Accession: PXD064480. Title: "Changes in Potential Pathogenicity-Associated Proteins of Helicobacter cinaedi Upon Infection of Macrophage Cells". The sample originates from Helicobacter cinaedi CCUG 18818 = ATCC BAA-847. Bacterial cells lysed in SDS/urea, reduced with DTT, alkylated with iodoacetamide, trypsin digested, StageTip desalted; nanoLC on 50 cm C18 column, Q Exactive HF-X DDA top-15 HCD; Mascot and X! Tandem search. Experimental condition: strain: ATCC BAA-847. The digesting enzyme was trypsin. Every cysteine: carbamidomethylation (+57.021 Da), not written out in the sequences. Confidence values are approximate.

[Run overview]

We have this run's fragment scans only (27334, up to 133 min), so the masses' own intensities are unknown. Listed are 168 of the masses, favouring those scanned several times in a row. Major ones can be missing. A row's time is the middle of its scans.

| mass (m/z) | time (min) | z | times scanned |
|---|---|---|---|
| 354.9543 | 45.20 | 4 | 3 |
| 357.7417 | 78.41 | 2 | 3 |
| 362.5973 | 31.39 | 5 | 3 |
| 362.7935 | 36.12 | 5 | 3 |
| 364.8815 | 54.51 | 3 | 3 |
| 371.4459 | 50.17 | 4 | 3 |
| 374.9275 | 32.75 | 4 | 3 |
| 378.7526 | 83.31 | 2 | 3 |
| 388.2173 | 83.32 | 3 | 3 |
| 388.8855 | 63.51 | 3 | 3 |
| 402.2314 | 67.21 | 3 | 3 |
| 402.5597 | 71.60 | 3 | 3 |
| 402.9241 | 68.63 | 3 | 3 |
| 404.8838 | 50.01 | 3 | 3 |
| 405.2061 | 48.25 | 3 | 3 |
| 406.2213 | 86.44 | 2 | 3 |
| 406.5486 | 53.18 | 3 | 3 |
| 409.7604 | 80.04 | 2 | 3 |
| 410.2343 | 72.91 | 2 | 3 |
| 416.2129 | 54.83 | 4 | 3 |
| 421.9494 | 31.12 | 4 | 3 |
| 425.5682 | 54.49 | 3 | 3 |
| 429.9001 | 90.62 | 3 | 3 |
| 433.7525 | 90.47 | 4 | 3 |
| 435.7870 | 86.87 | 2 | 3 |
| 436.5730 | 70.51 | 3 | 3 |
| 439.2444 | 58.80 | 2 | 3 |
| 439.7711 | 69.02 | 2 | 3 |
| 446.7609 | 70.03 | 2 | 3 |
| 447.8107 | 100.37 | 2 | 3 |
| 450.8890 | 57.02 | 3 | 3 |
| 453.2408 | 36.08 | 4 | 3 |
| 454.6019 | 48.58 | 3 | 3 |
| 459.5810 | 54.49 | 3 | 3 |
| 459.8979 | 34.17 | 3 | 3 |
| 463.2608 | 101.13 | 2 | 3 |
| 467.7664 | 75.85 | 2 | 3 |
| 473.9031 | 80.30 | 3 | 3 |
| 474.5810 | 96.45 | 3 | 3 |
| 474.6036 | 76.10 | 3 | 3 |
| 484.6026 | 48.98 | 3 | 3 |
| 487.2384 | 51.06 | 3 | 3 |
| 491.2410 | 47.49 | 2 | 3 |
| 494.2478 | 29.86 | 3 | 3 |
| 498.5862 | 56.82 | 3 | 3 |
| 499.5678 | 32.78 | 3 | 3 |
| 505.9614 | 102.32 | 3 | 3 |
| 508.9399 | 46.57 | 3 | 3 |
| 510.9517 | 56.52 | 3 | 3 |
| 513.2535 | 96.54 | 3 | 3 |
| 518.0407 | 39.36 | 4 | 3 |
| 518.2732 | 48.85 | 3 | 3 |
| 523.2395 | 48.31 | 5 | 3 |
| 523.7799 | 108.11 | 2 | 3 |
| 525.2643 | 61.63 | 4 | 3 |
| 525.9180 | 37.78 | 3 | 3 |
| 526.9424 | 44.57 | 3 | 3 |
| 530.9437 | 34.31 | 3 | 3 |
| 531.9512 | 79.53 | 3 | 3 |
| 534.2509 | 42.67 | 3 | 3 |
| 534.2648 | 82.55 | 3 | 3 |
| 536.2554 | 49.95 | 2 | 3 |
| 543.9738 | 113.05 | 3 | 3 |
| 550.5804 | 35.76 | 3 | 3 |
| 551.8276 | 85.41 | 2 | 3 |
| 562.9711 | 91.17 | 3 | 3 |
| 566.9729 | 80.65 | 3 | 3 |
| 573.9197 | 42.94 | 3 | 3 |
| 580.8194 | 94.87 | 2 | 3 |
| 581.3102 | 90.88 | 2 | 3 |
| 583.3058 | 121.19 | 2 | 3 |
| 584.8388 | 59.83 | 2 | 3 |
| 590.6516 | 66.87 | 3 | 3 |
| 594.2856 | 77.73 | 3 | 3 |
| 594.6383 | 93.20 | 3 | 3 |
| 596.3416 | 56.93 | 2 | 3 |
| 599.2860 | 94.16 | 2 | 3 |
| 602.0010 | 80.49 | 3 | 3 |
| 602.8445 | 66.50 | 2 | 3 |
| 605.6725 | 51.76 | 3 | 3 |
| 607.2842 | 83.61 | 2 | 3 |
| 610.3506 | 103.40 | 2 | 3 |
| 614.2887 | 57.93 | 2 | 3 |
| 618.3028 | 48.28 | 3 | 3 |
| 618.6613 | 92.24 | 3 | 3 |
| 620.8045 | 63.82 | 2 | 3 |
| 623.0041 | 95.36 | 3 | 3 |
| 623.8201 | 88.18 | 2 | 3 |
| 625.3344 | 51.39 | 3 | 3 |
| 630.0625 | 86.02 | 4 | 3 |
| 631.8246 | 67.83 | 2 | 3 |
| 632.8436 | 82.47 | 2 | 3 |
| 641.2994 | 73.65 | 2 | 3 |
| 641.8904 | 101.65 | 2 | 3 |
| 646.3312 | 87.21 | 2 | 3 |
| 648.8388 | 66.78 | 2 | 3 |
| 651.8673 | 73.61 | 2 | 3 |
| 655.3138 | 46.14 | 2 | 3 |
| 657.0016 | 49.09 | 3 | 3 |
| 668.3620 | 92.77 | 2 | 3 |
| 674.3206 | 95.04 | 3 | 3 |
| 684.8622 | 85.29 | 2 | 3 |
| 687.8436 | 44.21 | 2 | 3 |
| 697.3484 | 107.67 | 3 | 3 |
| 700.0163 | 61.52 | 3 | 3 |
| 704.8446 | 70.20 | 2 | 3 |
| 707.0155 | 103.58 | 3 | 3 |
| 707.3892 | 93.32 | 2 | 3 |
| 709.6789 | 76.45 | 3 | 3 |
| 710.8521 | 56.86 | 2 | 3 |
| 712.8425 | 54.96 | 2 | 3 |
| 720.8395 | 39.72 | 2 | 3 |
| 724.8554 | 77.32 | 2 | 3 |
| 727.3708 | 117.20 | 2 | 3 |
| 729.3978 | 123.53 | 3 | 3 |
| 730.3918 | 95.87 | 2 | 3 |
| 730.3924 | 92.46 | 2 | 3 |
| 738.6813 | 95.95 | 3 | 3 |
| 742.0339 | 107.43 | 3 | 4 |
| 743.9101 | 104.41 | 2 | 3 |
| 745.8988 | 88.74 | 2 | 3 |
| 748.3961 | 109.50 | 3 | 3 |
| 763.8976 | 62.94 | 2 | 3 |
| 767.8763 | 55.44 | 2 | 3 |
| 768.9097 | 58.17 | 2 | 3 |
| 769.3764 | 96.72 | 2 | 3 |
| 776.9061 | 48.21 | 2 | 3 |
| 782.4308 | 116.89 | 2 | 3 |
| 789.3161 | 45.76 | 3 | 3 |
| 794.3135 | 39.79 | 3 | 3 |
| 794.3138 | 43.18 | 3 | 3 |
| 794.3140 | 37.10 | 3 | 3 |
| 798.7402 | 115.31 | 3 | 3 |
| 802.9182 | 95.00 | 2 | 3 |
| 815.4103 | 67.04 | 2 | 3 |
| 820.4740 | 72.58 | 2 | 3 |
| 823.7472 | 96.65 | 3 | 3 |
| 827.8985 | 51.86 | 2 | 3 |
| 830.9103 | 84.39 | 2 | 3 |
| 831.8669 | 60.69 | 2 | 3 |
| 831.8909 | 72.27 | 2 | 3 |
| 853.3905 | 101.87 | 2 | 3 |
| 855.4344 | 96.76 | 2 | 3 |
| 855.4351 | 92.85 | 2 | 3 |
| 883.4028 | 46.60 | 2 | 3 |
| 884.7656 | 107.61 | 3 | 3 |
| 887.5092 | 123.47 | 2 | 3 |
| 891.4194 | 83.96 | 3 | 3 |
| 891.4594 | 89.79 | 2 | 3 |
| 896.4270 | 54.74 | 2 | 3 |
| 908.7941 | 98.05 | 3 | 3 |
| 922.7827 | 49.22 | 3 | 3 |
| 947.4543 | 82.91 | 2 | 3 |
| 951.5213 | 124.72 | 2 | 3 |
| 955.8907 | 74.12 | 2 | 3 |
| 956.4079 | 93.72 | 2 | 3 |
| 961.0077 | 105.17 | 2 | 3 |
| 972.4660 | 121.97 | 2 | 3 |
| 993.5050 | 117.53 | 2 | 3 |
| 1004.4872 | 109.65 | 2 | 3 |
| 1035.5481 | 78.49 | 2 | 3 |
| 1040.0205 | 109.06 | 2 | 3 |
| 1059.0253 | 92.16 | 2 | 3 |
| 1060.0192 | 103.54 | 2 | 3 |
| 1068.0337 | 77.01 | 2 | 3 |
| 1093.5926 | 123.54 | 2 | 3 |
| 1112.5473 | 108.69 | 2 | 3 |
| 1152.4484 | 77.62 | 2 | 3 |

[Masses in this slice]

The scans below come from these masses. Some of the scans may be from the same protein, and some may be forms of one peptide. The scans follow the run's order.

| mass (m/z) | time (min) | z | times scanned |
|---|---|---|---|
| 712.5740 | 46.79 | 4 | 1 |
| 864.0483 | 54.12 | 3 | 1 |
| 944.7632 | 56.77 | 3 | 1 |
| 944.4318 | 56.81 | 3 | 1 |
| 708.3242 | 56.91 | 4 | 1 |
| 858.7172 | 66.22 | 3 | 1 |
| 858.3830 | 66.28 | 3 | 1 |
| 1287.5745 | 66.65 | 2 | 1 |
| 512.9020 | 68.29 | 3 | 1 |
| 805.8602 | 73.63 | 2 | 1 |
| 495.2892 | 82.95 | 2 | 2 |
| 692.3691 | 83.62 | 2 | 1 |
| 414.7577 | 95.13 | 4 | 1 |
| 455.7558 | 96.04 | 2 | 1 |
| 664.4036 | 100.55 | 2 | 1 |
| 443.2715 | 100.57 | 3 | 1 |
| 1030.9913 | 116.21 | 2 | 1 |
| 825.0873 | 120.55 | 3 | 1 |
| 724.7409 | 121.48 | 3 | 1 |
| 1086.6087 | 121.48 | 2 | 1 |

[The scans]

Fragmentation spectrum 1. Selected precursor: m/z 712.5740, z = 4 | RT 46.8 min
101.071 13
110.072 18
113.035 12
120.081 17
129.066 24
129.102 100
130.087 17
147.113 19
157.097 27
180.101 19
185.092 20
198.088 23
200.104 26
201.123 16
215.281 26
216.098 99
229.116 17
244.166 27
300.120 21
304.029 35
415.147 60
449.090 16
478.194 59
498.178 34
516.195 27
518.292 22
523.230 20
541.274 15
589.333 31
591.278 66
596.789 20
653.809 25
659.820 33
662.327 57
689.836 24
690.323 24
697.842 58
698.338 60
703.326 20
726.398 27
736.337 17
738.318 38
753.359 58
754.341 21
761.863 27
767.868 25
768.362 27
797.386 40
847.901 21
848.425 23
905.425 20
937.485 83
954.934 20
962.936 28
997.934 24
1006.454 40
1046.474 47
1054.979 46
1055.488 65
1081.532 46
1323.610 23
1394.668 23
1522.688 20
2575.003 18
Sequence: TNFDIM[+15.9949]PSDDTAQANQGSPNHANKEK as its M+1 isotope - 99%
Protein: Lysine--tRNA ligase (lysS, A0AAI8MIZ1)
Peak annotations:
101.071 13 immonium Q
110.072 18 immonium H
113.035 12 ?
120.081 17 immonium F
129.066 24 ?
129.102 100 y1-18
130.087 17 y1-17
147.113 19 y1
157.097 27 PS-28 internal
180.101 19 ?
185.092 20 PS internal
198.088 23 b2-18
200.104 26 AQ internal
201.123 16 DI-28 internal
215.281 26 ?
216.098 99 b2
229.116 17 DI internal
244.166 27 ?
300.120 21 PSD internal
304.029 35 ?
415.147 60 PSDD internal
449.090 16 ?
478.194 59 b4
498.178 34 ?
516.195 27 PSDDT internal
518.292 22 y4
523.230 20 ?
541.274 15 y10(2+)
589.333 31 y5
591.278 66 b5
596.789 20 y11-17(2+)
653.809 25 y12-17(2+)
659.820 33 ?
662.327 57 y12(2+)
689.836 24 ?
690.323 24 ?
697.842 58 y13(2+)
698.338 60 y13(2+) isotope
703.326 20 ?
726.398 27 y6
736.337 17 ?
738.318 38 b6
753.359 58 y14-17(2+)
754.341 21 ?
761.863 27 y14(2+)
767.868 25 ?
768.362 27 ?
797.386 40 y15(2+)
847.901 21 y16(2+)
848.425 23 ?
905.425 20 y17(2+)
937.485 83 y8
954.934 20 ?
962.936 28 y18(2+)
997.934 24 y19-17(2+)
1006.454 40 y19(2+)
1046.474 47 y20-17(2+)
1054.979 46 y20(2+)
1055.488 65 y20(2+) isotope
1081.532 46 y10
1323.610 23 ?
1394.668 23 y13
1522.688 20 ?
2575.003 18 ?

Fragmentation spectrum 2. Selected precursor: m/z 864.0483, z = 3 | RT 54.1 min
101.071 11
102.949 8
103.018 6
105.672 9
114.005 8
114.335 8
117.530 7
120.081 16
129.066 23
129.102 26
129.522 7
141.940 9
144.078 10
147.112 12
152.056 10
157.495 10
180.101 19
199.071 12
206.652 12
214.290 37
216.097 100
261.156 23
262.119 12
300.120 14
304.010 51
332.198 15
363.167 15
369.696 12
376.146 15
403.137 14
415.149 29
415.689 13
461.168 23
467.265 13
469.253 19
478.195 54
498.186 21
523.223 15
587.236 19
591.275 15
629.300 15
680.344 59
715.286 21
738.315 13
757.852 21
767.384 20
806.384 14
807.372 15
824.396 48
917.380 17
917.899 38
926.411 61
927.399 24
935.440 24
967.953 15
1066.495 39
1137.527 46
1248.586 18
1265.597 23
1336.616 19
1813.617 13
Sequence: TNFDIM[+15.9949]PSDDTAQANQGSPNHANK as its M+1 isotope - 99%
Protein: Lysine--tRNA ligase (lysS, A0AAI8MIZ1)
Peak annotations:
101.071 11 immonium Q
102.949 8 ?
103.018 6 ?
105.672 9 ?
114.005 8 ?
114.335 8 ?
117.530 7 ?
120.081 16 immonium F
129.066 23 ?
129.102 26 y1-18
129.522 7 ?
141.940 9 ?
144.078 10 ?
147.112 12 y1
152.056 10 ?
157.495 10 ?
180.101 19 ?
199.071 12 b2-17
206.652 12 ?
214.290 37 ?
216.097 100 b2
261.156 23 y2
262.119 12 NF internal
300.120 14 PSD internal
304.010 51 ?
332.198 15 y3
363.167 15 b3
369.696 12 ?
376.146 15 ?
403.137 14 ?
415.149 29 ?
415.689 13 ?
461.168 23 b4-17
467.265 13 ?
469.253 19 y4
478.195 54 b4
498.186 21 ?
523.223 15 FDIM[+15.9949] internal
587.236 19 ?
591.275 15 b5
629.300 15 ?
680.344 59 y6
715.286 21 ?
738.315 13 b6
757.852 21 ?
767.384 20 y7
806.384 14 y8-18
807.372 15 y8-17
824.396 48 y8
917.380 17 ?
917.899 38 y18-17(2+)
926.411 61 y18(2+)
927.399 24 ?
935.440 24 y9-17
967.953 15 ?
1066.495 39 y10
1137.527 46 y11
1248.586 18 y12-17
1265.597 23 y12
1336.616 19 y13
1813.617 13 ?

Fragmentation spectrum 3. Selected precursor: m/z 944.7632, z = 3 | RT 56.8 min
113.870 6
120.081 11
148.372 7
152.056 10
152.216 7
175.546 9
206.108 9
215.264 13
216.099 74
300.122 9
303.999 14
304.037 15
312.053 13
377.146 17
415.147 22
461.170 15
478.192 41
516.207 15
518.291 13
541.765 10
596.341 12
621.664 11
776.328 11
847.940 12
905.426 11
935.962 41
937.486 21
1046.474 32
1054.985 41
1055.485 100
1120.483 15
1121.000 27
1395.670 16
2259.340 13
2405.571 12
Sequence: TNFDIMPSDDTAQANQGSPNHANKEK as its M+2 isotope - 85%
Protein: Lysine--tRNA ligase (lysS, A0AAI8MIZ1)
Peak annotations:
113.870 6 ?
120.081 11 immonium F
148.372 7 ?
152.056 10 ?
152.216 7 ?
175.546 9 ?
206.108 9 ?
215.264 13 ?
216.099 74 b2
300.122 9 ?
303.999 14 ?
304.037 15 ?
312.053 13 ?
377.146 17 NFD internal
415.147 22 PSDD internal
461.170 15 b4-17
478.192 41 b4
516.207 15 ?
518.291 13 y4
541.765 10 ?
596.341 12 ?
621.664 11 ?
776.328 11 ?
847.940 12 ?
905.426 11 y17(2+)
935.962 41 ?
937.486 21 y8
1046.474 32 y20-17(2+)
1054.985 41 y20(2+)
1055.485 100 y20(2+) isotope
1120.483 15 y21(2+)
1121.000 27 ?
1395.670 16 ?
2259.340 13 ?
2405.571 12 ?

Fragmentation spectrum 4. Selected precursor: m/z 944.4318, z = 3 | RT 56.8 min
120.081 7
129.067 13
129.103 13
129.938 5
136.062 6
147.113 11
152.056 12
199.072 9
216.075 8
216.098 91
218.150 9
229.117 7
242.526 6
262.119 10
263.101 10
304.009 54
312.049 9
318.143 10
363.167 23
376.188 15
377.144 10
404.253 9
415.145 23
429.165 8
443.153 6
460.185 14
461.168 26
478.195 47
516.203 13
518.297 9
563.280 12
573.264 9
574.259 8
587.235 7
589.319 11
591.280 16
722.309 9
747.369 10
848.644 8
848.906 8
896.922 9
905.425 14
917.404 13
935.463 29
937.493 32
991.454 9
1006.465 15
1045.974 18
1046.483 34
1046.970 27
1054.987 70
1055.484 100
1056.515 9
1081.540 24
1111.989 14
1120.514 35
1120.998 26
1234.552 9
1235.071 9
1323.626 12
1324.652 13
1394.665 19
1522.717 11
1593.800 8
Sequence: TNFDIMPSDDTAQANQGSPNHANKEK as its M+1 isotope - 99%
Protein: Lysine--tRNA ligase (lysS, A0AAI8MIZ1)
Peak annotations:
120.081 7 immonium F
129.067 13 ?
129.103 13 y1-18
129.938 5 ?
136.062 6 ?
147.113 11 y1
152.056 12 ?
199.072 9 b2-17
216.075 8 ?
216.098 91 b2
218.150 9 ?
229.117 7 DI internal
242.526 6 ?
262.119 10 NF internal
263.101 10 FD internal
304.009 54 ?
312.049 9 ?
318.143 10 ?
363.167 23 b3
376.188 15 FDI internal
377.144 10 NFD internal
404.253 9 y3
415.145 23 PSDD internal
429.165 8 ?
443.153 6 ?
460.185 14 b4-18
461.168 26 b4-17
478.195 47 b4
516.203 13 ?
518.297 9 y4
563.280 12 a5
573.264 9 b5-18
574.259 8 b5-17
587.235 7 PSDDTA internal
589.319 11 y5
591.280 16 b5
722.309 9 b6
747.369 10 ?
848.644 8 ?
848.906 8 ?
896.922 9 y17-17(2+)
905.425 14 y17(2+)
917.404 13 ?
935.463 29 ?
937.493 32 y8
991.454 9 ?
1006.465 15 y19(2+)
1045.974 18 y20-18(2+)
1046.483 34 y20-17(2+)
1046.970 27 ?
1054.987 70 y20(2+)
1055.484 100 y20(2+) isotope
1056.515 9 ?
1081.540 24 y10
1111.989 14 y21-17(2+)
1120.514 35 y21(2+)
1120.998 26 ?
1234.552 9 y23(2+)
1235.071 9 ?
1323.626 12 y12
1324.652 13 ?
1394.665 19 y13
1522.717 11 y14
1593.800 8 y15

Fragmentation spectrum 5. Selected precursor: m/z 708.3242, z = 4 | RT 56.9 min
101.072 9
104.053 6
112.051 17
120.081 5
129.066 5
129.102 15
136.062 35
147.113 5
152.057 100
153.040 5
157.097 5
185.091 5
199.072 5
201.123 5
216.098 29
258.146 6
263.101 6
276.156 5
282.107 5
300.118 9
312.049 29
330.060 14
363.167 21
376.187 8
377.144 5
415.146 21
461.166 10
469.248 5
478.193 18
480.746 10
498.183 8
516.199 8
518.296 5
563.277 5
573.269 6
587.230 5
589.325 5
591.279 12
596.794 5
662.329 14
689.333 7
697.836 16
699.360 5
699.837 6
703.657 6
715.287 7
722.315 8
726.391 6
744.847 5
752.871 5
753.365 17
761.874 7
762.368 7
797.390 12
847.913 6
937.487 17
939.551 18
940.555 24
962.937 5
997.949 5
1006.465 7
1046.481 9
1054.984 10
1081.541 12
Sequence: TNFDIMPSDDTAQANQGSPNHANKEK - 99%
Protein: Lysine--tRNA ligase (lysS, A0AAI8MIZ1)
Peak annotations:
101.072 9 immonium Q
104.053 6 immonium M
112.051 17 ?
120.081 5 immonium F
129.066 5 ?
129.102 15 y1-18
136.062 35 ?
147.113 5 y1
152.057 100 ?
153.040 5 ?
157.097 5 PS-28 internal
185.091 5 PS internal
199.072 5 b2-17
201.123 5 ?
216.098 29 b2
258.146 6 y2-18
263.101 6 FD internal
276.156 5 y2
282.107 5 PSD-18 internal
300.118 9 PSD internal
312.049 29 ?
330.060 14 ?
363.167 21 b3
376.187 8 FDI internal
377.144 5 NFD internal
415.146 21 PSDD internal
461.166 10 b4-17
469.248 5 y8(2+)
478.193 18 b4
480.746 10 ?
498.183 8 ?
516.199 8 ?
518.296 5 y4
563.277 5 ?
573.269 6 b5-18
587.230 5 PSDDTA internal
589.325 5 y5
591.279 12 b5
596.794 5 y11-17(2+)
662.329 14 y12(2+)
689.333 7 y13-17(2+)
697.836 16 y13(2+)
699.360 5 ?
699.837 6 ?
703.657 6 y20(3+)
715.287 7 ?
722.315 8 b6
726.391 6 y6
744.847 5 ?
752.871 5 y14-18(2+)
753.365 17 y14-17(2+)
761.874 7 y14(2+)
762.368 7 ?
797.390 12 y15(2+)
847.913 6 y16(2+)
937.487 17 y8
939.551 18 ?
940.555 24 ?
962.937 5 y18(2+)
997.949 5 y19-17(2+)
1006.465 7 y19(2+)
1046.481 9 y20-17(2+)
1054.984 10 y20(2+)
1081.541 12 y10

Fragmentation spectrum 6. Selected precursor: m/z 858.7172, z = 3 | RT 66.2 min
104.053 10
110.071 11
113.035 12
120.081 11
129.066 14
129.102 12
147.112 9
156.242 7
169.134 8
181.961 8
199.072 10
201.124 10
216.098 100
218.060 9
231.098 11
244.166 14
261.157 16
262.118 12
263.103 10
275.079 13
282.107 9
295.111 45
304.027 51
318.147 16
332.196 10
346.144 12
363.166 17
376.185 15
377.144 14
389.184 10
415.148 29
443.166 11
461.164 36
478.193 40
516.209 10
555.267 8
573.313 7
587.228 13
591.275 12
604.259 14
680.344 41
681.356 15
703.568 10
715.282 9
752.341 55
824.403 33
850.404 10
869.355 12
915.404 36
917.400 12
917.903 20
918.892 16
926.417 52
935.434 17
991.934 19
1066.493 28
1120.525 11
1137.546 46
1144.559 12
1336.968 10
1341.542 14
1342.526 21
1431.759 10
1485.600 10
Sequence: TNFDIMPSDDTAQANQGSPNHANK as its M+1 isotope - 99%
Protein: Lysine--tRNA ligase (lysS, A0AAI8MIZ1)
Peak annotations:
104.053 10 immonium M
110.071 11 immonium H
113.035 12 ?
120.081 11 immonium F
129.066 14 ?
129.102 12 y1-18
147.112 9 y1
156.242 7 ?
169.134 8 ?
181.961 8 ?
199.072 10 b2-17
201.124 10 ?
216.098 100 b2
218.060 9 ?
231.098 11 ?
244.166 14 ?
261.157 16 y2
262.118 12 NF internal
263.103 10 FD internal
275.079 13 ?
282.107 9 ?
295.111 45 ?
304.027 51 ?
318.147 16 ?
332.196 10 y3
346.144 12 b3-17
363.166 17 b3
376.185 15 FDI internal
377.144 14 NFD internal
389.184 10 ?
415.148 29 PSDD internal
443.166 11 ?
461.164 36 b4-17
478.193 40 b4
516.209 10 ?
555.267 8 ?
573.313 7 ?
587.228 13 PSDDTA internal
591.275 12 b5
604.259 14 ?
680.344 41 y6
681.356 15 ?
703.568 10 ?
715.282 9 ?
752.341 55 ?
824.403 33 y8
850.404 10 ?
869.355 12 ?
915.404 36 ?
917.400 12 y18-18(2+)
917.903 20 y18-17(2+)
918.892 16 ?
926.417 52 y18(2+)
935.434 17 y9-17
991.934 19 y19(2+)
1066.493 28 y10
1120.525 11 y11-17
1137.546 46 y11
1144.559 12 ?
1336.968 10 ?
1341.542 14 ?
1342.526 21 ?
1431.759 10 ?
1485.600 10 ?

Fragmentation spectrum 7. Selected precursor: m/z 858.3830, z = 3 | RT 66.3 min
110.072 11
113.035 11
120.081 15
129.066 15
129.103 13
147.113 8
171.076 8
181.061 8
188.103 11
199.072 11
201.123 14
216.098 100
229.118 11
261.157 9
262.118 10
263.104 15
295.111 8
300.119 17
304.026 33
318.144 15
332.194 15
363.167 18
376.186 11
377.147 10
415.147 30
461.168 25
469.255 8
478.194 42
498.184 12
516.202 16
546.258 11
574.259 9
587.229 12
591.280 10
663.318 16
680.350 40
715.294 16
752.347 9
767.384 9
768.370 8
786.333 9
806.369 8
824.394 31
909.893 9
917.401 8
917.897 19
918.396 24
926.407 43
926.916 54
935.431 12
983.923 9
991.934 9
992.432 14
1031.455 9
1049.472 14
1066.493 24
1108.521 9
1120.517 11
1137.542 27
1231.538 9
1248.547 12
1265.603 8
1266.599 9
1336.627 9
Relative to scan 5, the neutral mass is about 257.14 Da lighter. Recurring here: that scan's b2, b3, b4, b5 and y1. Moved by the same mass: that scan's y4 to 261.157 (y2 here), y5 to 332.194 (y3 here), y6 to 469.255 (y4 here), y8 to 680.350 (y6 here), y10 to 824.394 (y8 here).
Sequence: TNFDIMPSDDTAQANQGSPNHANK - 99%
Protein: Lysine--tRNA ligase (lysS, A0AAI8MIZ1)
Peak annotations:
110.072 11 immonium H
113.035 11 ?
120.081 15 immonium F
129.066 15 ?
129.103 13 y1-18
147.113 8 y1
171.076 8 ?
181.061 8 ?
188.103 11 a2
199.072 11 b2-17
201.123 14 DI-28 internal
216.098 100 b2
229.118 11 DI internal
261.157 9 y2
262.118 10 NF internal
263.104 15 FD internal
295.111 8 ?
300.119 17 PSD internal
304.026 33 ?
318.144 15 ?
332.194 15 y3
363.167 18 b3
376.186 11 FDI internal
377.147 10 NFD internal
415.147 30 PSDD internal
461.168 25 b4-17
469.255 8 y4
478.194 42 b4
498.184 12 ?
516.202 16 ?
546.258 11 ?
574.259 9 b5-17
587.229 12 PSDDTA internal
591.280 10 b5
663.318 16 y6-17
680.350 40 y6
715.294 16 ?
752.347 9 ?
767.384 9 y7
768.370 8 ?
786.333 9 ?
806.369 8 ?
824.394 31 y8
909.893 9 ?
917.401 8 y18-18(2+)
917.897 19 y18-17(2+)
918.396 24 y18-17(2+) isotope
926.407 43 y18(2+)
926.916 54 y18(2+) isotope
935.431 12 y9-17
983.923 9 ?
991.934 9 y19(2+)
992.432 14 y19(2+) isotope
1031.455 9 ?
1049.472 14 y10-17
1066.493 24 y10
1108.521 9 ?
1120.517 11 y11-17
1137.542 27 y11
1231.538 9 ?
1248.547 12 ?
1265.603 8 y12
1266.599 9 y12 isotope
1336.627 9 y13

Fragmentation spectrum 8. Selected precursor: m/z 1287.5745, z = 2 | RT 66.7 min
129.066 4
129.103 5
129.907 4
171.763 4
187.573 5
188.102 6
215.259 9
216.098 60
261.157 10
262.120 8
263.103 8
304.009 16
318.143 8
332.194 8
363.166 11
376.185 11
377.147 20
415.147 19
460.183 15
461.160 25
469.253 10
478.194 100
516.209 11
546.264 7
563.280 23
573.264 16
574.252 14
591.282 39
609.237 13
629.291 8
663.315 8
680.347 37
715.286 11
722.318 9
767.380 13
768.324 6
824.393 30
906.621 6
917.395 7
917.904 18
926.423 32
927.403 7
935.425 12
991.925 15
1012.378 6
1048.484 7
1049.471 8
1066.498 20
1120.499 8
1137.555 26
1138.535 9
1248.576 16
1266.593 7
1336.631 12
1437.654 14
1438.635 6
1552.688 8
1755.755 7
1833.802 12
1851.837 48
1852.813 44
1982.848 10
Sequence: TNFDIMPSDDTAQANQGSPNHANK as its M+1 isotope - 99%
Protein: Lysine--tRNA ligase (lysS, A0AAI8MIZ1)
Peak annotations:
129.066 4 ?
129.103 5 y1-18
129.907 4 ?
171.763 4 ?
187.573 5 ?
188.102 6 a2
215.259 9 ?
216.098 60 b2
261.157 10 y2
262.120 8 NF internal
263.103 8 FD internal
304.009 16 ?
318.143 8 ?
332.194 8 y3
363.166 11 b3
376.185 11 FDI internal
377.147 20 NFD internal
415.147 19 PSDD internal
460.183 15 b4-18
461.160 25 b4-17
469.253 10 y4
478.194 100 b4
516.209 11 ?
546.264 7 ?
563.280 23 a5
573.264 16 b5-18
574.252 14 b5-17
591.282 39 b5
609.237 13 ?
629.291 8 ?
663.315 8 y6-17
680.347 37 y6
715.286 11 ?
722.318 9 b6
767.380 13 y7
768.324 6 ?
824.393 30 y8
906.621 6 ?
917.395 7 y18-18(2+)
917.904 18 y18-17(2+)
926.423 32 y18(2+)
927.403 7 ?
935.425 12 y9-17
991.925 15 y19(2+)
1012.378 6 ?
1048.484 7 y20(2+)
1049.471 8 y10-17
1066.498 20 y10
1120.499 8 y11-17
1137.555 26 y11
1138.535 9 ?
1248.576 16 y12-17
1266.593 7 ?
1336.631 12 y13
1437.654 14 ?
1438.635 6 ?
1552.688 8 y15
1755.755 7 ?
1833.802 12 y18-18
1851.837 48 y18
1852.813 44 ?
1982.848 10 y19

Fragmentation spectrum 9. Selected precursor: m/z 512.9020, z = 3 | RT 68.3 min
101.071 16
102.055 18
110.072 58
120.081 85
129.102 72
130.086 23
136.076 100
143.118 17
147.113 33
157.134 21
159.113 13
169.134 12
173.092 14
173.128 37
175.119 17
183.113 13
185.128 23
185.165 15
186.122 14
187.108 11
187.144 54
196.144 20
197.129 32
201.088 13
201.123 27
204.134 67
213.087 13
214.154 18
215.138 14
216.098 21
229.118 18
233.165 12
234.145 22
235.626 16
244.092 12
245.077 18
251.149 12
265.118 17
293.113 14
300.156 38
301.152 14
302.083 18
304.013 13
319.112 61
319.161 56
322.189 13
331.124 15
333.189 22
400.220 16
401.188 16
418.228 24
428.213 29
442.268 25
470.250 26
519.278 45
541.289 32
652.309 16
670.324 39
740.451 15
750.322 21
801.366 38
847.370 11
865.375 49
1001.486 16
Sequence: no reliable match

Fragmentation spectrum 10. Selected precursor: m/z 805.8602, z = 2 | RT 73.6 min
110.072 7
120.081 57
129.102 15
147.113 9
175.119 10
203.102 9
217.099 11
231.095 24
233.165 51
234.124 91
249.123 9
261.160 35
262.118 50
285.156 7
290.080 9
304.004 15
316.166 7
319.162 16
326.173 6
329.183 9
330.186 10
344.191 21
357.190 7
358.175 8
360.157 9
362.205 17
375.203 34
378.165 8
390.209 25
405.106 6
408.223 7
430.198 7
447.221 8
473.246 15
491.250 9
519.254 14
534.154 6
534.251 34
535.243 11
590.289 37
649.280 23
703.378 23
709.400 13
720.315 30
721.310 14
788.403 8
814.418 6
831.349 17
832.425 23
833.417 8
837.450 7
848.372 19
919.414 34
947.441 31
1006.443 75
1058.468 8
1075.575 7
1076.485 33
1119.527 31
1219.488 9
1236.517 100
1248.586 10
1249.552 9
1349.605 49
Sequence: NFICEDEIAESQR - 99%
Protein: tRNA pseudouridine synthase D (truD, A0ABN0BC46)
Peak annotations:
110.072 7 ?
120.081 57 immonium F
129.102 15 ?
147.113 9 ?
175.119 10 y1
203.102 9 ?
217.099 11 ?
231.095 24 ?
233.165 51 ?
234.124 91 a2
249.123 9 ?
261.160 35 ?
262.118 50 b2
285.156 7 ?
290.080 9 CE internal
304.004 15 ?
316.166 7 ?
319.162 16 ?
326.173 6 ?
329.183 9 ?
330.186 10 ?
344.191 21 ?
357.190 7 b3-18
358.175 8 b3-17
360.157 9 ?
362.205 17 ?
375.203 34 b3
378.165 8 ?
390.209 25 y3
405.106 6 CED internal
408.223 7 ?
430.198 7 ?
447.221 8 ?
473.246 15 ?
491.250 9 ?
519.254 14 y4
534.154 6 CEDE internal
534.251 34 ?
535.243 11 b4
590.289 37 y5
649.280 23 ?
703.378 23 y6
709.400 13 ?
720.315 30 ?
721.310 14 ?
788.403 8 ?
814.418 6 y7-18
831.349 17 ?
832.425 23 y7
833.417 8 ?
837.450 7 ?
848.372 19 ?
919.414 34 ?
947.441 31 y8
1006.443 75 ?
1058.468 8 y9-18
1075.575 7 ?
1076.485 33 y9
1119.527 31 ?
1219.488 9 y10-17
1236.517 100 y10
1248.586 10 ?
1249.552 9 ?
1349.605 49 y11
Likely co-fragmented peptide: LFTELSAQADSQGDK/2 at m/z 805.39, with y1 147.113, b2 261.160, y3 319.162, y4 447.221, b4 491.250, y5 534.251, y6 649.280, y7 720.315, y8 848.372, y9 919.414, y10 1006.443, y11 1119.527

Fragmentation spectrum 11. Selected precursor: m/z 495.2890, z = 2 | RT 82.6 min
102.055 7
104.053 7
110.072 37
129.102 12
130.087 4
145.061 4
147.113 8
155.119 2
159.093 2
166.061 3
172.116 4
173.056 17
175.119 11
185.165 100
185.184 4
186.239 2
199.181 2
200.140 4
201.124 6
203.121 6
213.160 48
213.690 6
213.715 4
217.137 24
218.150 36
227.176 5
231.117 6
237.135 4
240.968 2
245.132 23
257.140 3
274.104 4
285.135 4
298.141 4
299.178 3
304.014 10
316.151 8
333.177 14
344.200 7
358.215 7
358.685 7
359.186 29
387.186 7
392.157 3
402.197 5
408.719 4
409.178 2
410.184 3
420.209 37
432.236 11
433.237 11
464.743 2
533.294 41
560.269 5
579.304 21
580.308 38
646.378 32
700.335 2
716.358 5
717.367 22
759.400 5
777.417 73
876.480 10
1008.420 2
Sequence: LVMLLSDAK - 99%
Protein: Lysine--tRNA ligase (lysS, A0AAI8MIZ1)
Peak annotations:
102.055 7 ?
104.053 7 immonium M
110.072 37 ?
129.102 12 y1-18
130.087 4 y1-17
145.061 4 ?
147.113 8 y1
155.119 2 ?
159.093 2 ?
166.061 3 ?
172.116 4 ?
173.056 17 ?
175.119 11 ?
185.165 100 a2
185.184 4 ?
186.239 2 ?
199.181 2 LL-28 internal
200.140 4 y2-18
201.124 6 y2-17
203.121 6 VM-28 internal
213.160 48 b2
213.690 6 ?
213.715 4 ?
217.137 24 ML-28 internal
218.150 36 y2
227.176 5 LL internal
231.117 6 VM internal
237.135 4 ?
240.968 2 ?
245.132 23 ML internal
257.140 3 ?
274.104 4 SDA internal
285.135 4 ?
298.141 4 ?
299.178 3 ?
304.014 10 ?
316.151 8 y3-17
333.177 14 y3
344.200 7 b3
358.215 7 MLL internal
358.685 7 ?
359.186 29 ?
387.186 7 LSDA internal
392.157 3 ?
402.197 5 y4-18
408.719 4 ?
409.178 2 ?
410.184 3 ?
420.209 37 y4
432.236 11 ?
433.237 11 ?
464.743 2 ?
533.294 41 y5
560.269 5 ?
579.304 21 ?
580.308 38 ?
646.378 32 y6
700.335 2 ?
716.358 5 ?
717.367 22 ?
759.400 5 y7-18
777.417 73 y7
876.480 10 y8
1008.420 2 ?

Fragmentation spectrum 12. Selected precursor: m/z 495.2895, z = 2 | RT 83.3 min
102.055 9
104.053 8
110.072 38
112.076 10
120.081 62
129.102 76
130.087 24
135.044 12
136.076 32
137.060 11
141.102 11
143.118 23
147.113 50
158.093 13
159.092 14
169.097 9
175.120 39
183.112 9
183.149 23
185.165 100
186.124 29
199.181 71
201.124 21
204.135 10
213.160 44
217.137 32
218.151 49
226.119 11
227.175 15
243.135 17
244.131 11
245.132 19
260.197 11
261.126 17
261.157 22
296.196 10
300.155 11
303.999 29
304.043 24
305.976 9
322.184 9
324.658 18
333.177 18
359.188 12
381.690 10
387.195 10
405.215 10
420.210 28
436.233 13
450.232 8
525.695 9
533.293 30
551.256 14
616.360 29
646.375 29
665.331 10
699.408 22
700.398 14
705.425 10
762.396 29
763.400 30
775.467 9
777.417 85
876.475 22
Same precursor as scan 11. Recurring here: scan 11's b2, y1, y2, y3, y4, y5, y6 and y7.
Sequence: LVMLLSDAK - 99%
Protein: Lysine--tRNA ligase (lysS, A0AAI8MIZ1)
Peak annotations:
102.055 9 ?
104.053 8 immonium M
110.072 38 ?
112.076 10 ?
120.081 62 ?
129.102 76 y1-18
130.087 24 y1-17
135.044 12 ?
136.076 32 ?
137.060 11 ?
141.102 11 ?
143.118 23 ?
147.113 50 y1
158.093 13 ?
159.092 14 ?
169.097 9 ?
175.120 39 ?
183.112 9 ?
183.149 23 ?
185.165 100 a2
186.124 29 ?
199.181 71 ?
201.124 21 y2-17
204.135 10 ?
213.160 44 b2
217.137 32 ?
218.151 49 y2
226.119 11 ?
227.175 15 ?
243.135 17 ?
244.131 11 ?
245.132 19 ?
260.197 11 ?
261.126 17 ?
261.157 22 ?
296.196 10 ?
300.155 11 ?
303.999 29 ?
304.043 24 ?
305.976 9 ?
322.184 9 ?
324.658 18 ?
333.177 18 y3
359.188 12 ?
381.690 10 ?
387.195 10 ?
405.215 10 ?
420.210 28 y4
436.233 13 ?
450.232 8 ?
525.695 9 ?
533.293 30 y5
551.256 14 ?
616.360 29 ?
646.375 29 y6
665.331 10 ?
699.408 22 ?
700.398 14 ?
705.425 10 ?
762.396 29 ?
763.400 30 ?
775.467 9 ?
777.417 85 y7
876.475 22 ?

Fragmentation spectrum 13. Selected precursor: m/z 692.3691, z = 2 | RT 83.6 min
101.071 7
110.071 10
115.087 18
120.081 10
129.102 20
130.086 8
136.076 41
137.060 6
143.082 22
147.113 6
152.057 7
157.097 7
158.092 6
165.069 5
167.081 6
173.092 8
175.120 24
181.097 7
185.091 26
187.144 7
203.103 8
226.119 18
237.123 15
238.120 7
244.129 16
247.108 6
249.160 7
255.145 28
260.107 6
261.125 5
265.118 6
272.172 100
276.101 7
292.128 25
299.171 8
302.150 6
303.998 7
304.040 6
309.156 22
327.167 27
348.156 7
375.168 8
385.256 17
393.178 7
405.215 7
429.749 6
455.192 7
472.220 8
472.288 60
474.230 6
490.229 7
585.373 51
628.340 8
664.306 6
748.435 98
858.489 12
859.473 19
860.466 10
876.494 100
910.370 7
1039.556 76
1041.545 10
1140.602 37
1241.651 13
Sequence: AATTYQYISIPR - 99%
Protein: tRNA pseudouridine synthase D (truD, A0ABN0BC46)
Peak annotations:
101.071 7 immonium Q
110.071 10 ?
115.087 18 a2
120.081 10 ?
129.102 20 ?
130.086 8 ?
136.076 41 immonium Y
137.060 6 ?
143.082 22 b2
147.113 6 ?
152.057 7 ?
157.097 7 ?
158.092 6 y1-17
165.069 5 ?
167.081 6 ?
173.092 8 AT internal
175.120 24 y1
181.097 7 ?
185.091 26 TT-18 internal
187.144 7 ?
203.103 8 TT internal
226.119 18 b3-18
237.123 15 TY-28 internal
238.120 7 ?
244.129 16 b3
247.108 6 TY-18 internal
249.160 7 ?
255.145 28 y2-17
260.107 6 ?
261.125 5 ?
265.118 6 TY internal
272.172 100 y2
276.101 7 ?
292.128 25 YQ internal
299.171 8 ?
302.150 6 ?
303.998 7 ?
304.040 6 ?
309.156 22 ?
327.167 27 b4-18
348.156 7 ?
375.168 8 TYQ-18 internal
385.256 17 y3
393.178 7 TYQ internal
405.215 7 QYI internal
429.749 6 y7-18(2+)
455.192 7 YQY internal
472.220 8 ?
472.288 60 y4
474.230 6 ?
490.229 7 b5-18
585.373 51 y5
628.340 8 ?
664.306 6 ?
748.435 98 y6
858.489 12 y7-18
859.473 19 y7-17
860.466 10 ?
876.494 100 y7
910.370 7 ?
1039.556 76 y8
1041.545 10 ?
1140.602 37 y9
1241.651 13 y10

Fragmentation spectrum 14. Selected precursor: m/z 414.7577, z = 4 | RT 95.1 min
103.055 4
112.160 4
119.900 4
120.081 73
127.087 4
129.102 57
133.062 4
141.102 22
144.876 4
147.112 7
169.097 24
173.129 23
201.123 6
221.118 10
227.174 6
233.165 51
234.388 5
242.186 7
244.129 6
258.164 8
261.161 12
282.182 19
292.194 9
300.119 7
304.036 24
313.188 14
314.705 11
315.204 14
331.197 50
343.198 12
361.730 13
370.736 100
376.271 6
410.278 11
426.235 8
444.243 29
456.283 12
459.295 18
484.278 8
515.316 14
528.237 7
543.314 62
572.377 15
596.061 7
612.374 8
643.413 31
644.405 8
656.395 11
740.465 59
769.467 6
Sequence: SIKDVILFPALKPSK - 99%
Protein: Lysine--tRNA ligase (lysS, A0AAI8MIZ1)
Peak annotations:
103.055 4 ?
112.160 4 ?
119.900 4 ?
120.081 73 immonium F
127.087 4 ?
129.102 57 y1-18
133.062 4 ?
141.102 22 PA-28 internal
144.876 4 ?
147.112 7 y1
169.097 24 PA internal
173.129 23 a2
201.123 6 b2
221.118 10 ?
227.174 6 IL internal
233.165 51 LF-28 internal
234.388 5 ?
242.186 7 IK internal
244.129 6 KD internal
258.164 8 ?
261.161 12 LF internal
282.182 19 PAL internal
292.194 9 ?
300.119 7 ?
304.036 24 ?
313.188 14 y3-18
314.705 11 ?
315.204 14 ?
331.197 50 y3
343.198 12 KDV internal
361.730 13 y7-18(2+)
370.736 100 y7(2+)
376.271 6 ?
410.278 11 PALK internal
426.235 8 b4-18
444.243 29 b4
456.283 12 IKDV internal
459.295 18 y4
484.278 8 ?
515.316 14 a5
528.237 7 ?
543.314 62 b5
572.377 15 y5
596.061 7 ?
612.374 8 ?
643.413 31 y6
644.405 8 ?
656.395 11 b6
740.465 59 y7
769.467 6 ?

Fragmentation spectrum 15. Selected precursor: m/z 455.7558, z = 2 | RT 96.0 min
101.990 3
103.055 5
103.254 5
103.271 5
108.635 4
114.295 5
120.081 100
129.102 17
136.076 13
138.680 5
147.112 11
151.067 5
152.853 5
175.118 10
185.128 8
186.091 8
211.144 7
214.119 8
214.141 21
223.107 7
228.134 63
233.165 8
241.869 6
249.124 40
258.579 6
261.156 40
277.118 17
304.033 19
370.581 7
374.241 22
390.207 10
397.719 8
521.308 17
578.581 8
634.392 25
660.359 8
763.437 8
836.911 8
Sequence: FELFIGGK - 99%
Protein: Lysine--tRNA ligase (lysS, A0AAI8MIZ1)
Peak annotations:
101.990 3 ?
103.055 5 ?
103.254 5 ?
103.271 5 ?
108.635 4 ?
114.295 5 ?
120.081 100 immonium F
129.102 17 y1-18
136.076 13 ?
138.680 5 ?
147.112 11 y1
151.067 5 ?
152.853 5 ?
175.118 10 ?
185.128 8 ?
186.091 8 ?
211.144 7 ?
214.119 8 ?
214.141 21 ?
223.107 7 ?
228.134 63 IGG internal
233.165 8 ?
241.869 6 ?
249.124 40 a2
258.579 6 ?
261.156 40 y3
277.118 17 b2
304.033 19 ?
370.581 7 ?
374.241 22 y4
390.207 10 b3
397.719 8 ?
521.308 17 y5
578.581 8 ?
634.392 25 y6
660.359 8 ?
763.437 8 y7
836.911 8 ?

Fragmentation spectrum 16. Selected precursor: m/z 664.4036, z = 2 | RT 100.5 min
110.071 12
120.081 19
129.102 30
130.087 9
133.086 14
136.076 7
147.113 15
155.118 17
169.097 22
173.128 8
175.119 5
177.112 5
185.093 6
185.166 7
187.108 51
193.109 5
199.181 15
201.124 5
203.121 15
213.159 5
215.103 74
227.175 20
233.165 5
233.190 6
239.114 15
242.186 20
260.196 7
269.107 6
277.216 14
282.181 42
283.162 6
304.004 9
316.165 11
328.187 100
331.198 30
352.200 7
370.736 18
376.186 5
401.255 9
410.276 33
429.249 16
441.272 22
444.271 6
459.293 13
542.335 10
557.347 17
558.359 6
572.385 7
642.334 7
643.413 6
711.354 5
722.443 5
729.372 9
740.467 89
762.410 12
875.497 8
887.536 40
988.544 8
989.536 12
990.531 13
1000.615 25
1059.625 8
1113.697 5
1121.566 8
Compared with scan 14, this peptide measures about 328.21 Da lighter. Shared peaks include that scan's y1, y3, y4, y6, y7 and y7(2+). Shifted by that mass: scan 14's b5 to 215.103 (b2 here), b6 to 328.187 (b3 here).
Sequence: DVILFPALKPSK - 99%
Protein: Lysine--tRNA ligase (lysS, A0AAI8MIZ1)
Peak annotations:
110.071 12 ?
120.081 19 immonium F
129.102 30 y1-18
130.087 9 y1-17
133.086 14 ?
136.076 7 ?
147.113 15 y1
155.118 17 ?
169.097 22 PA internal
173.128 8 ?
175.119 5 ?
177.112 5 ?
185.093 6 PS internal
185.166 7 VI-28 internal
187.108 51 a2
193.109 5 ?
199.181 15 IL-28 internal
201.124 5 ?
203.121 15 ?
213.159 5 VI internal
215.103 74 b2
227.175 20 IL internal
233.165 5 ?
233.190 6 ?
239.114 15 ?
242.186 20 LK internal
260.196 7 ?
269.107 6 ?
277.216 14 ?
282.181 42 PAL internal
283.162 6 ?
304.004 9 ?
316.165 11 FPA internal
328.187 100 b3
331.198 30 y3
352.200 7 ?
370.736 18 y7(2+)
376.186 5 ?
401.255 9 ?
410.276 33 PALK internal
429.249 16 LFPA internal
441.272 22 b4
444.271 6 y8(2+)
459.293 13 y4
542.335 10 ?
557.347 17 ?
558.359 6 ?
572.385 7 ?
642.334 7 ?
643.413 6 y6
711.354 5 ?
722.443 5 ?
729.372 9 ?
740.467 89 y7
762.410 12 ?
875.497 8 ?
887.536 40 y8
988.544 8 ?
989.536 12 ?
990.531 13 ?
1000.615 25 y9
1059.625 8 ?
1113.697 5 y10
1121.566 8 ?

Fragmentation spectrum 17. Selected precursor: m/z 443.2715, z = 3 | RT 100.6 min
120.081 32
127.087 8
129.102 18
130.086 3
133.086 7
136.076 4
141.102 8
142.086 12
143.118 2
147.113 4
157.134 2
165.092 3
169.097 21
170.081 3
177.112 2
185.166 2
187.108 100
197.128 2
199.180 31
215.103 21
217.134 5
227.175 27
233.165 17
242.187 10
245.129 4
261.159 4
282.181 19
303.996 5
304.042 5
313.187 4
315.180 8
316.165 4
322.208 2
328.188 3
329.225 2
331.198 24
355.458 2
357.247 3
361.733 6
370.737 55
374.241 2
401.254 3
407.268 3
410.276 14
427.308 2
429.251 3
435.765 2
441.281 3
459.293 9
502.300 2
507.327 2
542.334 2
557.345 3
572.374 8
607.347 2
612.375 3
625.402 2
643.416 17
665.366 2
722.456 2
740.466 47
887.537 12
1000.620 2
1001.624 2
The same neutral mass as scan 16, in a different charge state and at about the same time. Recurring here: that scan's y1, y3, y4, y6, y7, y7(2+), y8 and y9.
Sequence: DVILFPALKPSK - 99%
Protein: Lysine--tRNA ligase (lysS, A0AAI8MIZ1)
Peak annotations:
120.081 32 immonium F
127.087 8 ?
129.102 18 y1-18
130.086 3 y1-17
133.086 7 ?
136.076 4 ?
141.102 8 PA-28 internal
142.086 12 ?
143.118 2 ?
147.113 4 y1
157.134 2 ?
165.092 3 ?
169.097 21 PA internal
170.081 3 ?
177.112 2 ?
185.166 2 ?
187.108 100 a2
197.128 2 ?
199.180 31 IL-28 internal
215.103 21 b2
217.134 5 FP-28 internal
227.175 27 IL internal
233.165 17 LF-28 internal
242.187 10 LK internal
245.129 4 FP internal
261.159 4 LF internal
282.181 19 PAL internal
303.996 5 ?
304.042 5 ?
313.187 4 y3-18
315.180 8 ?
316.165 4 FPA internal
322.208 2 y6(2+)
328.188 3 b3
329.225 2 ?
331.198 24 y3
355.458 2 ?
357.247 3 ?
361.733 6 y7-18(2+)
370.737 55 y7(2+)
374.241 2 ?
401.254 3 ?
407.268 3 ?
410.276 14 PALK internal
427.308 2 ?
429.251 3 LFPA internal
435.765 2 ?
441.281 3 y4-18
459.293 9 y4
502.300 2 ?
507.327 2 PALKP internal
542.334 2 ?
557.345 3 ?
572.374 8 y5
607.347 2 ?
612.375 3 ?
625.402 2 y6-18
643.416 17 y6
665.366 2 ?
722.456 2 y7-18
740.466 47 y7
887.537 12 y8
1000.620 2 y9
1001.624 2 y9 isotope

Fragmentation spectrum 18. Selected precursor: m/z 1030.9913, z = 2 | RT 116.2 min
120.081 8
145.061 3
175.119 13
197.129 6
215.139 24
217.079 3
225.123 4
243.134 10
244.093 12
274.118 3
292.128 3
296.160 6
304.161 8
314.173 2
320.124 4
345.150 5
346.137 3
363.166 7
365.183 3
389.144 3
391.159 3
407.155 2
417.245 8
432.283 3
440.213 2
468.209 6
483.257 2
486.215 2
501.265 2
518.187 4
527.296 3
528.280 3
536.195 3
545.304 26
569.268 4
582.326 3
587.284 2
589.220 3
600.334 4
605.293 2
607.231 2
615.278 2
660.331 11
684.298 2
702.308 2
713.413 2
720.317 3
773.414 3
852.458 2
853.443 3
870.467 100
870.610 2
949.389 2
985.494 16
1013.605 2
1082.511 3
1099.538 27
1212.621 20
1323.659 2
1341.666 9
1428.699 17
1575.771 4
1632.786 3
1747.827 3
Sequence: EIAN[+0.9840]GFSELNDPLDQLER - 99%
Protein: Lysine--tRNA ligase (lysS, A0AAI8MIZ1)
Peak annotations:
120.081 8 immonium F
145.061 3 ?
175.119 13 y1
197.129 6 ?
215.139 24 a2
217.079 3 SE internal
225.123 4 b2-18
243.134 10 b2
244.093 12 DQ internal
274.118 3 GFS-18 internal
292.128 3 GFS internal
296.160 6 b3-18
304.161 8 y2
314.173 2 b3
320.124 4 N[+0.9840]GF internal
345.150 5 ?
346.137 3 ?
363.166 7 ?
365.183 3 ?
389.144 3 ?
391.159 3 AN[+0.9840]GF internal
407.155 2 N[+0.9840]GFS internal
417.245 8 y3
432.283 3 ?
440.213 2 LNDP internal
468.209 6 b5-18
483.257 2 ?
486.215 2 b5
501.265 2 ?
518.187 4 ?
527.296 3 y4-18
528.280 3 y4-17
536.195 3 ?
545.304 26 y4
569.268 4 ?
582.326 3 ?
587.284 2 ?
589.220 3 ?
600.334 4 ?
605.293 2 ?
607.231 2 ?
615.278 2 b6-18
660.331 11 y5
684.298 2 ?
702.308 2 b7-18
713.413 2 ?
720.317 3 b7
773.414 3 y6
852.458 2 y7-18
853.443 3 y7-17
870.467 100 y7
870.610 2 ?
949.389 2 ?
985.494 16 y8
1013.605 2 ?
1082.511 3 y9-17
1099.538 27 y9
1212.621 20 y10
1323.659 2 y11-18
1341.666 9 y11
1428.699 17 y12
1575.771 4 y13
1632.786 3 y14
1747.827 3 y15

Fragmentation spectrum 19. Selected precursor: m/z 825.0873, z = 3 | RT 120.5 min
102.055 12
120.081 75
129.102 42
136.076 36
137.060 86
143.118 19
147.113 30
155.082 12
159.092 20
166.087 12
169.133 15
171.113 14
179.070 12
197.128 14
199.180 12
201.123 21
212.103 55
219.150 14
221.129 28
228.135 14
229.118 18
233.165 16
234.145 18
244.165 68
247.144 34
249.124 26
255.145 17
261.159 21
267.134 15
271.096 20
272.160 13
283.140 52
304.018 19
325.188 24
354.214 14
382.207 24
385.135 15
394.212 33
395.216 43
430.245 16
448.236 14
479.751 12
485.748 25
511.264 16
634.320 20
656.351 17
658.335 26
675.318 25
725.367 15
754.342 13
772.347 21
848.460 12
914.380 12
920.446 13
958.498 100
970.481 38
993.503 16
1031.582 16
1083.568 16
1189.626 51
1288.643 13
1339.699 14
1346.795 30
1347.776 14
Sequence: no confident match

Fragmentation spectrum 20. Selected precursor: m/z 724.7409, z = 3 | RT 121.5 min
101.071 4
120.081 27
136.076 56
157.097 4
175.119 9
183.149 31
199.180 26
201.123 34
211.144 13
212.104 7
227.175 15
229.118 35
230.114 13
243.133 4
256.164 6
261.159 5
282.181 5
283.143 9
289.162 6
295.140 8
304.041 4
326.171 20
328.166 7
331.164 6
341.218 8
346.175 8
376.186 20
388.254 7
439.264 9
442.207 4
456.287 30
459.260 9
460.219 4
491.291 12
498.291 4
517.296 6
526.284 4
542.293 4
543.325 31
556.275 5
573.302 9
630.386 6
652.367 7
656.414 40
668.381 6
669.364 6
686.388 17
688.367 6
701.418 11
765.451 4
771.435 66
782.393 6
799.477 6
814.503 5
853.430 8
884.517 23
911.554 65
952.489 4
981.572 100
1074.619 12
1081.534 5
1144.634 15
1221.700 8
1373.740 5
Sequence: LINPTFITQYPIDISPLAR - 99%
Protein: Lysine--tRNA ligase (lysS, A0AAI8MIZ1)
Peak annotations:
101.071 4 immonium Q
120.081 27 immonium F
136.076 56 immonium Y
157.097 4 ?
175.119 9 y1
183.149 31 PI-28 internal
199.180 26 a2
201.123 34 IS internal
211.144 13 PI internal
212.104 7 NP internal
227.175 15 b2
229.118 35 ID internal
230.114 13 TQ internal
243.133 4 ?
256.164 6 ?
261.159 5 FI internal
282.181 5 PLA internal
283.143 9 ?
289.162 6 ?
295.140 8 ?
304.041 4 ?
326.171 20 PID internal
328.166 7 PTF-18 internal
331.164 6 ?
341.218 8 b3
346.175 8 PTF internal
376.186 20 ?
388.254 7 ?
439.264 9 y4-17
442.207 4 ?
456.287 30 ?
459.260 9 PTFI internal
460.219 4 NPTF internal
491.291 12 y9(2+)
498.291 4 ?
517.296 6 ?
526.284 4 PIDIS internal
542.293 4 ?
543.325 31 y5
556.275 5 ?
573.302 9 ?
630.386 6 ?
652.367 7 ?
656.414 40 y6
668.381 6 b6-18
669.364 6 b6-17
686.388 17 b6
688.367 6 PTFITQ internal
701.418 11 ?
765.451 4 ?
771.435 66 y7
782.393 6 ?
799.477 6 b7
814.503 5 ?
853.430 8 ?
884.517 23 y8
911.554 65 ?
952.489 4 ?
981.572 100 y9
1074.619 12 ?
1081.534 5 ?
1144.634 15 y10
1221.700 8 ?
1373.740 5 y12

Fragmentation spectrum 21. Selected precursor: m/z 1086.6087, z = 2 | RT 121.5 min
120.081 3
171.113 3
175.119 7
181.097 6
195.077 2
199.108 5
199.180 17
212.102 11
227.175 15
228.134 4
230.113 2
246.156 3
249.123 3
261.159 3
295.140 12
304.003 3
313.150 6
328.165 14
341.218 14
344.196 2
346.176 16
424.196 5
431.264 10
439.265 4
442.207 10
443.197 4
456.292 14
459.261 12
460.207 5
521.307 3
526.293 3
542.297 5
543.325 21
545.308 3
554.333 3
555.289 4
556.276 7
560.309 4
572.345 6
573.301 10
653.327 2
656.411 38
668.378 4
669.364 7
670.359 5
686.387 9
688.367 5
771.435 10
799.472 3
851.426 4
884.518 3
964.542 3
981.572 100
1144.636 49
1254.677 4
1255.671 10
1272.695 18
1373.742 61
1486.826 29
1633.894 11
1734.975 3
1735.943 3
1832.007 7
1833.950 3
The same neutral mass as scan 20, at another charge and at about the same time. The peaks in common include scan 20's y1, y5, y6, y7, y8, y9, y10 and y12.
Sequence: LINPTFITQYPIDISPLAR - 99%
Protein: Lysine--tRNA ligase (lysS, A0AAI8MIZ1)
Peak annotations:
120.081 3 immonium F
171.113 3 PT-28 internal
175.119 7 y1
181.097 6 PT-18 internal
195.077 2 ?
199.108 5 PT internal
199.180 17 a2
212.102 11 NP internal
227.175 15 b2
228.134 4 IN internal
230.113 2 TQ internal
246.156 3 y2
249.123 3 TF internal
261.159 3 FI internal
295.140 12 NPT-18 internal
304.003 3 ?
313.150 6 NPT internal
328.165 14 PTF-18 internal
341.218 14 b3
344.196 2 ?
346.176 16 PTF internal
424.196 5 ?
431.264 10 ?
439.265 4 y4-17
442.207 10 ?
443.197 4 ?
456.292 14 y4
459.261 12 PTFI internal
460.207 5 ?
521.307 3 b5-18
526.293 3 y5-17
542.297 5 ?
543.325 21 y5
545.308 3 ?
554.333 3 ?
555.289 4 ?
556.276 7 ?
560.309 4 PTFIT internal
572.345 6 ?
573.301 10 ?
653.327 2 ?
656.411 38 y6
668.378 4 b6-18
669.364 7 b6-17
670.359 5 ?
686.387 9 b6
688.367 5 PTFITQ internal
771.435 10 y7
799.472 3 b7
851.426 4 ?
884.518 3 y8
964.542 3 y9-17
981.572 100 y9
1144.636 49 y10
1254.677 4 y11-18
1255.671 10 y11-17
1272.695 18 y11
1373.742 61 y12
1486.826 29 y13
1633.894 11 y14
1734.975 3 ?
1735.943 3 ?
1832.007 7 y16
1833.950 3 ?

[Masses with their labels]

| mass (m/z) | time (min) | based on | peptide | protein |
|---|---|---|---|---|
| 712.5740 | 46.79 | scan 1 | TNFDIM[+15.9949]PSDDTAQANQGSPNHANKEK as its M+1 isotope | lysS |
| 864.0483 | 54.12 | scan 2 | TNFDIM[+15.9949]PSDDTAQANQGSPNHANK as its M+1 isotope | lysS |
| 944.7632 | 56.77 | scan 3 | TNFDIMPSDDTAQANQGSPNHANKEK as its M+2 isotope | lysS |
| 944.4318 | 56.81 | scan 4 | TNFDIMPSDDTAQANQGSPNHANKEK as its M+1 isotope | lysS |
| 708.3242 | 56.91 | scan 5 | TNFDIMPSDDTAQANQGSPNHANKEK | lysS |
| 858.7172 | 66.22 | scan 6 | TNFDIMPSDDTAQANQGSPNHANK as its M+1 isotope | lysS |
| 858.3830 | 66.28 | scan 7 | TNFDIMPSDDTAQANQGSPNHANK | lysS |
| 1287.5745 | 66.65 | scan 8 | TNFDIMPSDDTAQANQGSPNHANK as its M+1 isotope | lysS |
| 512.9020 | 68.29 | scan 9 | unknown | - |
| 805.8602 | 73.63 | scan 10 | NFICEDEIAESQR | truD |
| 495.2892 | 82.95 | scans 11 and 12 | LVMLLSDAK | lysS |
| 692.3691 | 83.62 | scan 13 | AATTYQYISIPR | truD |
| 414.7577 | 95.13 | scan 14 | SIKDVILFPALKPSK | lysS |
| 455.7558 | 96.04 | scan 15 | FELFIGGK | lysS |
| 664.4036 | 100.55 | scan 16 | DVILFPALKPSK | lysS |
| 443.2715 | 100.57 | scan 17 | DVILFPALKPSK | lysS |
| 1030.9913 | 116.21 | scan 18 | EIAN[+0.9840]GFSELNDPLDQLER | lysS |
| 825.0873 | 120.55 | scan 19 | unknown | - |
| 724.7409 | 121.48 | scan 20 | LINPTFITQYPIDISPLAR | lysS |
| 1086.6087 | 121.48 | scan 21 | LINPTFITQYPIDISPLAR | lysS |

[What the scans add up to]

- Scans 1, 2, 3, 4, 5, 6, 7, 8, 11, 12, 14, 15, 16, 17, 18, 20 and 21: 8 peptides of Lysine--tRNA ligase (lysS, A0AAI8MIZ1). These scans cover residues 379-397, 409-434 and 477-526 of its 526 residues.
- Scans 10 and 13: 2 peptides of tRNA pseudouridine synthase D (truD, A0ABN0BC46). These scans cover residues 80-91 and 275-287 of its 375 residues.